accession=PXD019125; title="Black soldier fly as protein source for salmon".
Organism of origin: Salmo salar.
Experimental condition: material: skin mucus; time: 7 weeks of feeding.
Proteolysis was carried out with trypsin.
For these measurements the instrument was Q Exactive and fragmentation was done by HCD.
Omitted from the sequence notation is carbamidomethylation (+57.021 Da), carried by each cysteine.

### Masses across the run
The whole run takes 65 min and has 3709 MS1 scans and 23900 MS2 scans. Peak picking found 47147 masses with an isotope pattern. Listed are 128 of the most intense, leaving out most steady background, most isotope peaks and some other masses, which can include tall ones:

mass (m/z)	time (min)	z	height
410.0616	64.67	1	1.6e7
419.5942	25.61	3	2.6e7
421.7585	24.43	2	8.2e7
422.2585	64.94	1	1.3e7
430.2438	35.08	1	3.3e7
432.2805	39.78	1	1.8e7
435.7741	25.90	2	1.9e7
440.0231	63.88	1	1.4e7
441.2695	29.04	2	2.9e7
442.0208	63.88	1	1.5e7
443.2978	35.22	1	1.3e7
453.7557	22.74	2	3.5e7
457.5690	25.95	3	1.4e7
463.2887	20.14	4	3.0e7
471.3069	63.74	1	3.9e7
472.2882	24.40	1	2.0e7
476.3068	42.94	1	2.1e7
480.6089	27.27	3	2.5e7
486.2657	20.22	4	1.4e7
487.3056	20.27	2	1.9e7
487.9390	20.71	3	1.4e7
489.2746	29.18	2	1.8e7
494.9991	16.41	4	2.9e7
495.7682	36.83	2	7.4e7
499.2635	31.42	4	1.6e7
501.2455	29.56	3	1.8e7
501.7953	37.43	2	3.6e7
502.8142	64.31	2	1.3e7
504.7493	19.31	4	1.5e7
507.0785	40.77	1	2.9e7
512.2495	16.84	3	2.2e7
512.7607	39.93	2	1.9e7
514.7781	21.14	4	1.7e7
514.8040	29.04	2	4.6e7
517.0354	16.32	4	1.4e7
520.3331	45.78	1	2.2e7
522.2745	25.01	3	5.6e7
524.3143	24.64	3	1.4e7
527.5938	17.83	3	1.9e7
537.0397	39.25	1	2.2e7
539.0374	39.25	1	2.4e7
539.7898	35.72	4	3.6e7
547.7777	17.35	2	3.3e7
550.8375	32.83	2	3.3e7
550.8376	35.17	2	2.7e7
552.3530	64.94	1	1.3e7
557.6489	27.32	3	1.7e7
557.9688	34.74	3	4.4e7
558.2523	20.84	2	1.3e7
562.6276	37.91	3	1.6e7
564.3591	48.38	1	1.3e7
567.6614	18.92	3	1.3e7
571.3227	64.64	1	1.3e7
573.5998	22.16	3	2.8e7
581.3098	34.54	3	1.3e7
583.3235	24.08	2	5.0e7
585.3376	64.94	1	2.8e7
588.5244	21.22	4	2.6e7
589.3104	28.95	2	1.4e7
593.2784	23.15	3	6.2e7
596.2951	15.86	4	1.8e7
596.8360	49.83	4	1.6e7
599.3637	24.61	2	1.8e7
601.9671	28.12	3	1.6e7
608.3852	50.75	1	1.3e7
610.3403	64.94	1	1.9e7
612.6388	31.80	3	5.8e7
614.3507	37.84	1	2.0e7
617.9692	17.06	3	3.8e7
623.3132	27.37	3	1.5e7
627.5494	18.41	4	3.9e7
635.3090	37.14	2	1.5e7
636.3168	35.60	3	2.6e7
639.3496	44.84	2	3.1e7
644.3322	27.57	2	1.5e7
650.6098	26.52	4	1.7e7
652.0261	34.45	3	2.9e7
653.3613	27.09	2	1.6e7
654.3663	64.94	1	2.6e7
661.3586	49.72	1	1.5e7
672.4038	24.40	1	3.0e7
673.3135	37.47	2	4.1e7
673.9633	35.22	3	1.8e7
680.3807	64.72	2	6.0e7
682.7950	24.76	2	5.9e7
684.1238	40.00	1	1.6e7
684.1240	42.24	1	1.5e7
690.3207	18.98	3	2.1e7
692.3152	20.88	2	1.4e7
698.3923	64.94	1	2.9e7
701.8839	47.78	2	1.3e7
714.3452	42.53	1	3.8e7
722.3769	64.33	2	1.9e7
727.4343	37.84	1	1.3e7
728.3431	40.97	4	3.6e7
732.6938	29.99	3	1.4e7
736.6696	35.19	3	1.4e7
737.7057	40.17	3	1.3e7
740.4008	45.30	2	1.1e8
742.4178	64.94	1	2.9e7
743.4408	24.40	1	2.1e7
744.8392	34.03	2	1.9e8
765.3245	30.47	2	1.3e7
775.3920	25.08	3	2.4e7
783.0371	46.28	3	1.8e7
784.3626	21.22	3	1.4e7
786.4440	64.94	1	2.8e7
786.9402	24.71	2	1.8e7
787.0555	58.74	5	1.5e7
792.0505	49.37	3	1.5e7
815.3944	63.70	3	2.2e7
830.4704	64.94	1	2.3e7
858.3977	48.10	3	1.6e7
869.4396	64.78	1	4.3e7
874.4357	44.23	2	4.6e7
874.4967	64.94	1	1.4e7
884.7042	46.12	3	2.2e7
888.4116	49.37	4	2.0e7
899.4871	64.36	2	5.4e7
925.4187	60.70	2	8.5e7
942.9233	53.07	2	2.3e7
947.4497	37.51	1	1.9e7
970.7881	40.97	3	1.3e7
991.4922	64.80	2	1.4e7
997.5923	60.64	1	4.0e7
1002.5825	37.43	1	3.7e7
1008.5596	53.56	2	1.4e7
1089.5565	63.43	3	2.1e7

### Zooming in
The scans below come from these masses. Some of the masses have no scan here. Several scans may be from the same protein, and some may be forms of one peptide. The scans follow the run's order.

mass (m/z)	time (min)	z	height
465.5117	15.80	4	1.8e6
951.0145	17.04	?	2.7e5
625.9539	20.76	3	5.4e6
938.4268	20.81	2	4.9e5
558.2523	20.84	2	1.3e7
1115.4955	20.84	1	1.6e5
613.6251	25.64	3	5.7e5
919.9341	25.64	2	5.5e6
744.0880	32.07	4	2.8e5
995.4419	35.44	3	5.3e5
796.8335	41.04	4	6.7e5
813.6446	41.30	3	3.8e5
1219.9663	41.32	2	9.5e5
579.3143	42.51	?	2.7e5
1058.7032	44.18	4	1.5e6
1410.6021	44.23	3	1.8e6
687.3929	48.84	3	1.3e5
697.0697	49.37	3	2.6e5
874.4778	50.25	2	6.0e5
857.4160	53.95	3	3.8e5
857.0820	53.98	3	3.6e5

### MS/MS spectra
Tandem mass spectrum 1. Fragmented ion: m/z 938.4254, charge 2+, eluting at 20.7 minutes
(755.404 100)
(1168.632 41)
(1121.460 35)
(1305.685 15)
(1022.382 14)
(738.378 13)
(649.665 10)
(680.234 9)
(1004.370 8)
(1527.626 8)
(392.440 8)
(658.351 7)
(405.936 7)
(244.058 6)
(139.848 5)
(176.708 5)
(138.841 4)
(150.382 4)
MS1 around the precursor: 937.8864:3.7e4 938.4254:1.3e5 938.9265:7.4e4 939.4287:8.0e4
Peak identities:
y6	658.35
y7	755.40
y12	1168.63
y13	1305.69
b9	1022.38
b10	1121.46
y7-NH3	738.38
b9-H2O	1004.37
Candidate: CSCYHGGTVVPPGEVTR (prob. 90%)
From: LOW QUALITY PROTEIN: mucin-2 (LOC106592222, A0ABM3CDV4)

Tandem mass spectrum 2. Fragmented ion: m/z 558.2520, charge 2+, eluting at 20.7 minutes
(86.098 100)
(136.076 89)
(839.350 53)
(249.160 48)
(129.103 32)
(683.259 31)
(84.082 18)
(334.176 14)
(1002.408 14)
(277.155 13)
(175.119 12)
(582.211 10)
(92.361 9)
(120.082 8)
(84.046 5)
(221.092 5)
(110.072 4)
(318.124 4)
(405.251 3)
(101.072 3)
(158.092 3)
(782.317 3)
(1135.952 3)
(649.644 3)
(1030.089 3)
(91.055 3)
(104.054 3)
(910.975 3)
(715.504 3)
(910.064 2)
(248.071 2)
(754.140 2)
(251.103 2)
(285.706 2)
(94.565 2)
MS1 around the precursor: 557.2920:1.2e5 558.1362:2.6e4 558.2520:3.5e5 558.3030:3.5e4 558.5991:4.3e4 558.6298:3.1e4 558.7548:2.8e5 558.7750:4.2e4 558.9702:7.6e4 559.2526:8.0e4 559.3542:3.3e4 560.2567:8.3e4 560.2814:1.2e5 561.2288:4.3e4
Peak identities:
y1	175.12
y4	582.21
y5	683.26
y6	782.32
y7	839.35
y8	1002.41
b2	277.16
b3	334.18
y1-NH3	158.09
y2-NH3	318.12
a2	249.16
int(YG)	221.09
int(CS)	248.07
imm L/I	86.10
imm Y	136.08
Candidate: IYGVTCSCR (prob. 99%)
From: LOW QUALITY PROTEIN: mucin-2 (LOC106592222, A0ABM3CDV4)

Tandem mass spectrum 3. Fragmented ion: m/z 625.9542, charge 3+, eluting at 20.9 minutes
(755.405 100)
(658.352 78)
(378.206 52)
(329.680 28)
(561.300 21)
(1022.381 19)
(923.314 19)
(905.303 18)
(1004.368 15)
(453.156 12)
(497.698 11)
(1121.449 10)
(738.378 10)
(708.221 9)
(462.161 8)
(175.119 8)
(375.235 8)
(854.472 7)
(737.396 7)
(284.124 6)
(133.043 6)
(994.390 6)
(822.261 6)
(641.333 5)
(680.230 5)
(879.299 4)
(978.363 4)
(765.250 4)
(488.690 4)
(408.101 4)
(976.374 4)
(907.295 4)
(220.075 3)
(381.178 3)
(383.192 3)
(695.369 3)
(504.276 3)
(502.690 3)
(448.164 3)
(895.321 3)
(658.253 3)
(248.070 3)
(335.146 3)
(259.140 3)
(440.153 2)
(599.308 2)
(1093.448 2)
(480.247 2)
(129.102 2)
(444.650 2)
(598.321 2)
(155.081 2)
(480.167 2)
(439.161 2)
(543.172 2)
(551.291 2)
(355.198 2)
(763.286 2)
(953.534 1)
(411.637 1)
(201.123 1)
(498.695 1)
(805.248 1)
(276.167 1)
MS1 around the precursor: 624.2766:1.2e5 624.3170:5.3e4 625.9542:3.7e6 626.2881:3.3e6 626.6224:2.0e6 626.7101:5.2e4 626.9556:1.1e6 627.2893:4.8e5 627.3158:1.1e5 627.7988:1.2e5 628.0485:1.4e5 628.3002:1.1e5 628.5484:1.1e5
Same neutral mass as scan 1, in a different charge state and at about the same time. Shared peaks include that scan's b9, b10, y6 and y7.
Peak identities:
y1	175.12
y2	276.17
y3	375.24
y4	504.28
y5	561.30
y6	658.35
y6++	329.68
y7	755.41
y7++	378.21
y8	854.47
y9	953.53
b2	248.07
b3	408.10
b5	708.22
b6	765.25
b7	822.26
b7++	411.64
b8	923.31
b8++	462.16
b9	1022.38
b10	1121.45
y2-NH3	259.14
y7-H2O	737.40
y7-NH3	738.38
b8-H2O	905.30
b8-H2O++	453.16
b9-H2O	1004.37
b9-H2O++	502.69
a1	133.04
a2	220.08
a5	680.23
a8	895.32
a9	994.39
a10	1093.45
int(PG)	155.08
int(TV)	201.12
int(PGE)	284.12
int(PPGE)	381.18
int(PGEV)	383.19
int(PPGEV)	480.25
Candidate: CSCYHGGTVVPPGEVTR (prob. 99%)
From: LOW QUALITY PROTEIN: mucin-2 (LOC106592222, A0ABM3CDV4)

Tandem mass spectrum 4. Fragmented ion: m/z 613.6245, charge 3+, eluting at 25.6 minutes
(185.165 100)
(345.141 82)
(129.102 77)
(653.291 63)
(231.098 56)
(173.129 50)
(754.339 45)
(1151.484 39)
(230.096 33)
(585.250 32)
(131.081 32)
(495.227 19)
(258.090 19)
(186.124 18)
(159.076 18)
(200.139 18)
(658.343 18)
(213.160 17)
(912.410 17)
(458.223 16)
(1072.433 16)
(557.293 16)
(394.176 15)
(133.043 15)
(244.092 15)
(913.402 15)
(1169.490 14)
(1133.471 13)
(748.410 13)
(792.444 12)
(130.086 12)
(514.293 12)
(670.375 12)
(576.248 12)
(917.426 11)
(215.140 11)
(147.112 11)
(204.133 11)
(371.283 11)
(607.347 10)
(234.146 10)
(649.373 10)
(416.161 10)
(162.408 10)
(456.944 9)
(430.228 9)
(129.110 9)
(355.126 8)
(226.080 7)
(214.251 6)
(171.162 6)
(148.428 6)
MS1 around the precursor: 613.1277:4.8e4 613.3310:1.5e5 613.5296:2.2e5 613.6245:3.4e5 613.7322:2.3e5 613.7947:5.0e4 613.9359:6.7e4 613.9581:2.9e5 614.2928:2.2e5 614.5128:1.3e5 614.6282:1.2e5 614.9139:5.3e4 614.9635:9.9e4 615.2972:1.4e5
Peak identities:
y1	147.11
y2	234.15
y3	394.18
y4	495.23
y6	653.29
y7	754.34
y9	912.41
y10	1072.43
y11	1169.49
y11++	585.25
b2	213.16
b5	557.29
b6	670.38
y1-H2O	129.10
y1-NH3	130.09
y11-H2O	1151.48
y11-H2O++	576.25
a2	185.17
int(GT-CO)	131.08
int(GT)	159.08
int(IT)	215.14
int(EN-H2O)	226.08
int(PC-CO)	230.10
int(TE)	231.10
int(EN)	244.09
int(PC)	258.09
int(TEN)	345.14
int(PCGT)	416.16
int(ITEN)	458.22
imm C(cam)	133.04
Candidate: VITENIPCGTTGTTCSK (prob. 99%)
From: LOW QUALITY PROTEIN: mucin-2 (LOC106592222, A0ABM3CDV4)

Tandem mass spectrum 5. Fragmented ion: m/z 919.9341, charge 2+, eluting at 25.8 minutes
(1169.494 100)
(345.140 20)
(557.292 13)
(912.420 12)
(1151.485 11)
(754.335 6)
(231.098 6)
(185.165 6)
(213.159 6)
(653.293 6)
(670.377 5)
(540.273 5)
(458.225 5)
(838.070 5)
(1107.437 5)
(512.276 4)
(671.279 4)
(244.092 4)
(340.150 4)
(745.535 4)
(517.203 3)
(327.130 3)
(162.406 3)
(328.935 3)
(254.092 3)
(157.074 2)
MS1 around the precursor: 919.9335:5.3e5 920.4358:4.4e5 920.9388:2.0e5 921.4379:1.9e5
The same neutral mass as scan 4, at another charge and at about the same time. Recurring here: that scan's b2, b5, b6, y6, y7 and y11.
Peak identities:
y6	653.29
y7	754.34
y11	1169.49
b2	213.16
b5	557.29
b6	670.38
y11-H2O	1151.49
a2	185.17
int(TE)	231.10
int(EN)	244.09
int(TEN-H2O)	327.13
int(TEN)	345.14
int(ITEN)	458.23
Candidate: VITENIPCGTTGTTCSK (prob. 90%)
From: LOW QUALITY PROTEIN: mucin-2 (LOC106592222, A0ABM3CDV4)

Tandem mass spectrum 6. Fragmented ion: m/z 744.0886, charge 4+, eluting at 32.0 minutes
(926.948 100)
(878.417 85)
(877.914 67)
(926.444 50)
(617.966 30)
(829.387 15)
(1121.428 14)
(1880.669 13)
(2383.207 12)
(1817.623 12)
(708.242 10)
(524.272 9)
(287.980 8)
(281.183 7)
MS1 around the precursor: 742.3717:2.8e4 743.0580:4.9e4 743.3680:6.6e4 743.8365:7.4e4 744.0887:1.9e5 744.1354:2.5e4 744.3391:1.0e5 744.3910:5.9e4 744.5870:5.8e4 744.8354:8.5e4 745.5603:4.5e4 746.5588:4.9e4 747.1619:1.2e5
Peak identities:
y14++	829.39
y15++	877.91
y16++	926.44
y16+++	617.97
y15++ iso1	878.42
y16++ iso1	926.95
Candidate: CSCYHGGTVVPPGEVTRIYGVTCSCR isolated at M+1 (prob. 60%); something unlisted (prob. 40%)
From: LOW QUALITY PROTEIN: mucin-2 (LOC106592222, A0ABM3CDV4), if the peptide is right

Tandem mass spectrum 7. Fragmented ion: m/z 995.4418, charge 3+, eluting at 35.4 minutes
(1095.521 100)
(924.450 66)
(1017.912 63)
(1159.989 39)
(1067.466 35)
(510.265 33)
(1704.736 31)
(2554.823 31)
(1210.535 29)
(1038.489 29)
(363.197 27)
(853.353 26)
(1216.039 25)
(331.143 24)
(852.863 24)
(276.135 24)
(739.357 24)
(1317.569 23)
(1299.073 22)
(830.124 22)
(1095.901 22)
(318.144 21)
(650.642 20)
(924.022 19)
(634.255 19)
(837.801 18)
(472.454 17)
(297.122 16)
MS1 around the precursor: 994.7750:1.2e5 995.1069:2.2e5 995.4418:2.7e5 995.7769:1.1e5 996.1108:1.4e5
Peak identities:
y3	363.20
y4	510.27
y8	924.45
y9	1038.49
y10	1095.52
y11	1210.54
y15	1704.74
y15++	852.86
y18++	1017.91
y19++	1067.47
y21++	1159.99
int(FQ)	276.14
int(CGL)	331.14
Candidate: LSSTFQGQVCGLCGNYDGNGKNDFTSR isolated at M+2 (prob. 90%)
From: LOW QUALITY PROTEIN: mucin-2 (LOC106592222, A0ABM3CDV4)

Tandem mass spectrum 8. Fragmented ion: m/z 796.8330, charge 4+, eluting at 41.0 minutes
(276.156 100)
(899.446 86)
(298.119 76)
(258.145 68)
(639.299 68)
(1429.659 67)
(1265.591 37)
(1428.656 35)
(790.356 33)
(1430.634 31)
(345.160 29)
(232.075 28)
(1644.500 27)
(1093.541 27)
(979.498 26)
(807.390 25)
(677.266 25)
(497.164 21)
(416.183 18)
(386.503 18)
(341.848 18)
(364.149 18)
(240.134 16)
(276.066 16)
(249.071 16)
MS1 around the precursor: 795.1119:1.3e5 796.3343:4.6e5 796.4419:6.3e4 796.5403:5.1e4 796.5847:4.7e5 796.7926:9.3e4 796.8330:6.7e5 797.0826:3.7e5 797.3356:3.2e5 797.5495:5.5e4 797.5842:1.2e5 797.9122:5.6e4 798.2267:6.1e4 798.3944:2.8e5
Peak identities:
y2	276.16
y5	639.30
y7	899.45
y9	1093.54
y11	1265.59
y12	1428.66
y2-H2O	258.15
b2-NH3	298.12
int(CA)	232.08
int(CD)	276.07
int(CAI)	345.16
int(TFD)	364.15
y12 iso1	1429.66
Candidate: WQCTNKECDGMCAIYGDGHFITFDEK isolated at M+2 (prob. 55%); something unlisted (prob. 45%)
From: LOW QUALITY PROTEIN: mucin-2 (LOC106592222, A0ABM3CDV4), if the peptide is right

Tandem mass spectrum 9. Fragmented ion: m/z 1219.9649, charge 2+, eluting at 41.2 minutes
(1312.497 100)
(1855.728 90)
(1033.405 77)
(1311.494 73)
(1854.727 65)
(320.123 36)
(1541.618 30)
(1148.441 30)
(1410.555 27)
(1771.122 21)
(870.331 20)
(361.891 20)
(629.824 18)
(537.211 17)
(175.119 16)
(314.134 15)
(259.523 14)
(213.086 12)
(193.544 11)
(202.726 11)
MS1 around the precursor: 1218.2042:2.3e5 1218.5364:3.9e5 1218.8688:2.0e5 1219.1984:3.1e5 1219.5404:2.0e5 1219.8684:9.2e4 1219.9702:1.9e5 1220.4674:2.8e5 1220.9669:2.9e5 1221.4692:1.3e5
Peak identities:
y1	175.12
y4	537.21
y7	870.33
y8	1033.41
y9	1148.44
y10	1311.49
y11	1410.56
y12	1541.62
y15	1854.73
b3-H2O	320.12
int(PD)	213.09
int(PDT)	314.13
y10 iso1	1312.50
y15 iso1	1855.73
Candidate: YSSSCPDTMVYDYTMTSCDR (prob. 90%)
From: LOW QUALITY PROTEIN: mucin-2 (LOC106592222, A0ABM3CDV4)

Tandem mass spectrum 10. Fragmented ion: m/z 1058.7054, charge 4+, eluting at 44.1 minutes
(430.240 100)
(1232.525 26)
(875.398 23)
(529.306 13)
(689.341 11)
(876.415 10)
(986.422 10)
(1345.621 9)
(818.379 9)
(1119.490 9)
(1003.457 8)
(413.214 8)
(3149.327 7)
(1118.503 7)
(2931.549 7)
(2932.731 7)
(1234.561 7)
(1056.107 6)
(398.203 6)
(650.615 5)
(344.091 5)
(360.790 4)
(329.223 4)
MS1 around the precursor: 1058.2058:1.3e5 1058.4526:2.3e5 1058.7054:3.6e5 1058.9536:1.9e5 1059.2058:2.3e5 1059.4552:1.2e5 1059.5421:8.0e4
Peak identities:
y4	430.24
y5	529.31
y6	689.34
y7	818.38
y8	875.40
y9	1003.46
y10	1118.50
y11	1232.53
y12	1345.62
b8	876.42
y4-NH3	413.21
y9-NH3	986.42
b4-H2O	398.20
Candidate: SLSQPDFTCQLDHVSVDGCGCAEGTYLNDQGECVPASR isolated at M+2 (prob. 90%)
From: LOW QUALITY PROTEIN: mucin-2 (LOC106592222, A0ABM3CDV4)

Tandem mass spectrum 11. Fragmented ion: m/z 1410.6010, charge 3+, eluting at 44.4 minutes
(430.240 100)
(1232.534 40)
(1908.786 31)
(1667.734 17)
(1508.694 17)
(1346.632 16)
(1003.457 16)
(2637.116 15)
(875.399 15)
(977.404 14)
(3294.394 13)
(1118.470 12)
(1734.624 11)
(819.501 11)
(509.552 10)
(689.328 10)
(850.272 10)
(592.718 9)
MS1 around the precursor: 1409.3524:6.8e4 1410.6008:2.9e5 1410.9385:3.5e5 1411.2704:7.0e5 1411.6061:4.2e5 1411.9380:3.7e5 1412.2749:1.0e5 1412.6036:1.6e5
Peak identities:
y4	430.24
y6	689.33
y8	875.40
y9	1003.46
y10	1118.47
y11	1232.53
y13	1508.69
Candidate: SLSQPDFTCQLDHVSVDGCGCAEGTYLNDQGECVPASR (prob. 60%); something unlisted (prob. 40%)
From: LOW QUALITY PROTEIN: mucin-2 (LOC106592222, A0ABM3CDV4), if the peptide is right

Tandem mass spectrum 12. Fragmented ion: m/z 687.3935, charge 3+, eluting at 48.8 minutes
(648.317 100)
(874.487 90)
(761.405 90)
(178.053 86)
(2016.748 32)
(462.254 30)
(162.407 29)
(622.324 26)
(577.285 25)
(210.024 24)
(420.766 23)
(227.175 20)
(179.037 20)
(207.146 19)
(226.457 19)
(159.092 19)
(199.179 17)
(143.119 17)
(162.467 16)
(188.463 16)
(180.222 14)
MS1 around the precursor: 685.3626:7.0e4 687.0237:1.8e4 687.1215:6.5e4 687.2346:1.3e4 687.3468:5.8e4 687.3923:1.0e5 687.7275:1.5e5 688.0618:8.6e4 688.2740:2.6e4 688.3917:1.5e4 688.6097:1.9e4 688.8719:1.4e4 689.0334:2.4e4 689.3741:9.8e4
Peak identities:
y4	462.25
y5	577.29
y6	648.32
y7	761.41
y8	874.49
int(II-CO)	199.18
int(II)	227.18
Candidate: AIKLFLGSNEIILADESVK (prob. 90%)
From: LOW QUALITY PROTEIN: mucin-2 (LOC106592222, A0ABM3CDV4)

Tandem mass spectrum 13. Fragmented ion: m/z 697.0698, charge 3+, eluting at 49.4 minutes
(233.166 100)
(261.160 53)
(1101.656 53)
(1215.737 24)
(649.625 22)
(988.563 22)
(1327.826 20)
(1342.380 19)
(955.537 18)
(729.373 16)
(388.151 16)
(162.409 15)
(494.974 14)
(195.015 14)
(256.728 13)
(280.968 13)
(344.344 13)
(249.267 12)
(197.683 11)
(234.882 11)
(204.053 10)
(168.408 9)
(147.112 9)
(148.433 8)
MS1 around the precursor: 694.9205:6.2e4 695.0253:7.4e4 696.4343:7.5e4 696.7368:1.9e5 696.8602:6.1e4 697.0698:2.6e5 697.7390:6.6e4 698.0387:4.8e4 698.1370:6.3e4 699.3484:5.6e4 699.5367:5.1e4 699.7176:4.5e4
Peak identities:
y1	147.11
y9	988.56
y10	1101.66
y12	1327.83
b2	261.16
a2	233.17
Candidate: LFLGSNEIILADESVKVIK isolated at M+1 (prob. 90%)
From: LOW QUALITY PROTEIN: mucin-2 (LOC106592222, A0ABM3CDV4)

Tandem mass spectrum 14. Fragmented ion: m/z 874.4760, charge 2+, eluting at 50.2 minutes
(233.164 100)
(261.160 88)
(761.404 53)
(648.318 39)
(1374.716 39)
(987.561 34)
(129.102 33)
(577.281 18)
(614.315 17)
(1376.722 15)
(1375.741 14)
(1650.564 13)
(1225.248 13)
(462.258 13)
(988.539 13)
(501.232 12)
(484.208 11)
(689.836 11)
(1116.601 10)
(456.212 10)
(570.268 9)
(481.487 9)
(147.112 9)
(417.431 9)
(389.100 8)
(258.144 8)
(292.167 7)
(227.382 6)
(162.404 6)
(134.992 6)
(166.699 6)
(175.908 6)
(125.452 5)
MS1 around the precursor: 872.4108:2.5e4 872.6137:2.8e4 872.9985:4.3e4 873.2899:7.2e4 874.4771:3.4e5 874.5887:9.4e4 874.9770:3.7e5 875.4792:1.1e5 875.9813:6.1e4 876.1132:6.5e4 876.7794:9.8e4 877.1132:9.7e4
Against scan 12, this peptide measures about 312.22 Da lighter. The peaks in common include that scan's y4, y5, y6 and y7.
Peak identities:
y1	147.11
y4	462.26
y5	577.28
y6	648.32
y7	761.40
y10	1116.60
y13	1374.72
b2	261.16
b9	987.56
y1-H2O	129.10
a2	233.16
int(LGS)	258.14
Candidate: LFLGSNEIILADESVK (prob. 99%)
From: LOW QUALITY PROTEIN: mucin-2 (LOC106592222, A0ABM3CDV4)

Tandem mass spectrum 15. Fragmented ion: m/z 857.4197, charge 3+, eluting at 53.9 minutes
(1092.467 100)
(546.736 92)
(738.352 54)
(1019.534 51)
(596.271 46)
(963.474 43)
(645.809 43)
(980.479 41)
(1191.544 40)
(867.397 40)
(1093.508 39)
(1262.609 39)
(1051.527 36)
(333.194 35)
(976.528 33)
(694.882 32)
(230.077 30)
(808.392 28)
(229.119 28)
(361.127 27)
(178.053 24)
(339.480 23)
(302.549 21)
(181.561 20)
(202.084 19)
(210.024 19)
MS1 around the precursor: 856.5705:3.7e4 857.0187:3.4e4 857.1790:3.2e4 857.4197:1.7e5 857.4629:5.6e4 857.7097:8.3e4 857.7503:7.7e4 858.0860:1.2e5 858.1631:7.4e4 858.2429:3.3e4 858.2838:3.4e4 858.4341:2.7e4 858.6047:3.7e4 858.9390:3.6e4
Peak identities:
y2	333.19
y6	738.35
y7	867.40
y8	980.48
y9	1051.53
b2	230.08
b9	1092.47
b9++	546.74
b10	1191.54
b10++	596.27
b11++	645.81
y11-NH3	1262.61
a2	202.08
int(EV)	229.12
Candidate: NDFTSRNQEVVVEALEFGNSWK isolated at M+1 (prob. 90%)
From: LOW QUALITY PROTEIN: mucin-2 (LOC106592222, A0ABM3CDV4)

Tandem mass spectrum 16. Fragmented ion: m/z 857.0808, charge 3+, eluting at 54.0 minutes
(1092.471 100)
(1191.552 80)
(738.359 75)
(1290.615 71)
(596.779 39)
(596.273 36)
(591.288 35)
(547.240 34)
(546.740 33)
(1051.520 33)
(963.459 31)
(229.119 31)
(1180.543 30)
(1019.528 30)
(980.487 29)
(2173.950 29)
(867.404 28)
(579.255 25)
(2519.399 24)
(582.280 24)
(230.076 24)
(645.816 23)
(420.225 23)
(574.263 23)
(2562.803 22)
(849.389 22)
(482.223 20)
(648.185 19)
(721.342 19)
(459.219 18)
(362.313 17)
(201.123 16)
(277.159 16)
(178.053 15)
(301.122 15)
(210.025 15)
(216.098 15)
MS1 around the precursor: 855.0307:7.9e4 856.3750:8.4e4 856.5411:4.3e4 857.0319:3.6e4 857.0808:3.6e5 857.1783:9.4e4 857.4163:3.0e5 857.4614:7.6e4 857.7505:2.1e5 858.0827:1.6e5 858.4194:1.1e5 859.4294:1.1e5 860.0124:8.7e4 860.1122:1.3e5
Peak identities:
y3	420.23
y5	591.29
y6	738.36
y7	867.40
y8	980.49
y9	1051.52
y10	1180.54
b2	230.08
b8++	482.22
b9	1092.47
b9++	546.74
b10	1191.55
b10++	596.27
b11	1290.62
b11++	645.82
y5-NH3	574.26
y6-NH3	721.34
y7-H2O	849.39
y8-NH3	963.46
y10-NH3++	582.28
int(EV-CO)	201.12
int(EV)	229.12
b9++ iso1	547.24
b10++ iso1	596.78
Candidate: NDFTSRNQEVVVEALEFGNSWK (prob. 99%)
From: LOW QUALITY PROTEIN: mucin-2 (LOC106592222, A0ABM3CDV4)

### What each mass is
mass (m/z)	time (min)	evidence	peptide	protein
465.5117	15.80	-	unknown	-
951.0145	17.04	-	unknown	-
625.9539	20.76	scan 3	CSCYHGGTVVPPGEVTR	LOW QUALITY PROTEIN: mucin-2 (A0ABM3CDV4)
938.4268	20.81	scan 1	CSCYHGGTVVPPGEVTR	LOW QUALITY PROTEIN: mucin-2 (A0ABM3CDV4)
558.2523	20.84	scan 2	IYGVTCSCR	LOW QUALITY PROTEIN: mucin-2 (A0ABM3CDV4)
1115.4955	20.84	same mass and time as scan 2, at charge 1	IYGVTCSCR	LOW QUALITY PROTEIN: mucin-2 (A0ABM3CDV4)
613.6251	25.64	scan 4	VITENIPCGTTGTTCSK	LOW QUALITY PROTEIN: mucin-2 (A0ABM3CDV4)
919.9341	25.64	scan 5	VITENIPCGTTGTTCSK	LOW QUALITY PROTEIN: mucin-2 (A0ABM3CDV4)
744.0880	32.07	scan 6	CSCYHGGTVVPPGEVTRIYGVTCSCR isolated at M+1 (uncertain)	LOW QUALITY PROTEIN: mucin-2 (A0ABM3CDV4), if the peptide is right
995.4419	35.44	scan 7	LSSTFQGQVCGLCGNYDGNGKNDFTSR isolated at M+2	LOW QUALITY PROTEIN: mucin-2 (A0ABM3CDV4)
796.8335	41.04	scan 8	WQCTNKECDGMCAIYGDGHFITFDEK isolated at M+2 (uncertain)	LOW QUALITY PROTEIN: mucin-2 (A0ABM3CDV4), if the peptide is right
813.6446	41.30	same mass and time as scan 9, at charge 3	YSSSCPDTMVYDYTMTSCDR	LOW QUALITY PROTEIN: mucin-2 (A0ABM3CDV4)
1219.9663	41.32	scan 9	YSSSCPDTMVYDYTMTSCDR	LOW QUALITY PROTEIN: mucin-2 (A0ABM3CDV4)
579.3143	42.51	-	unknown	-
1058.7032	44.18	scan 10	SLSQPDFTCQLDHVSVDGCGCAEGTYLNDQGECVPASR isolated at M+2	LOW QUALITY PROTEIN: mucin-2 (A0ABM3CDV4)
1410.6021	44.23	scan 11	SLSQPDFTCQLDHVSVDGCGCAEGTYLNDQGECVPASR (uncertain)	LOW QUALITY PROTEIN: mucin-2 (A0ABM3CDV4), if the peptide is right
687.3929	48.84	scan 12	AIKLFLGSNEIILADESVK	LOW QUALITY PROTEIN: mucin-2 (A0ABM3CDV4)
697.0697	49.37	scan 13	LFLGSNEIILADESVKVIK isolated at M+1	LOW QUALITY PROTEIN: mucin-2 (A0ABM3CDV4)
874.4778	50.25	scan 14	LFLGSNEIILADESVK	LOW QUALITY PROTEIN: mucin-2 (A0ABM3CDV4)
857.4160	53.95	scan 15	NDFTSRNQEVVVEALEFGNSWK isolated at M+1	LOW QUALITY PROTEIN: mucin-2 (A0ABM3CDV4)
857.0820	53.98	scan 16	NDFTSRNQEVVVEALEFGNSWK	LOW QUALITY PROTEIN: mucin-2 (A0ABM3CDV4)

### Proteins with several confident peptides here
- Scans 1, 2, 3, 4, 5, 7, 9, 10, 12, 13, 14, 15 and 16: 10 peptides of LOW QUALITY PROTEIN: mucin-2 (LOC106592222, A0ABM3CDV4). These scans cover residues 675-694, 698-761, 918-956 and 996-1038 of its 2507 residues. Scans 6, 8 and 11 may belong here too.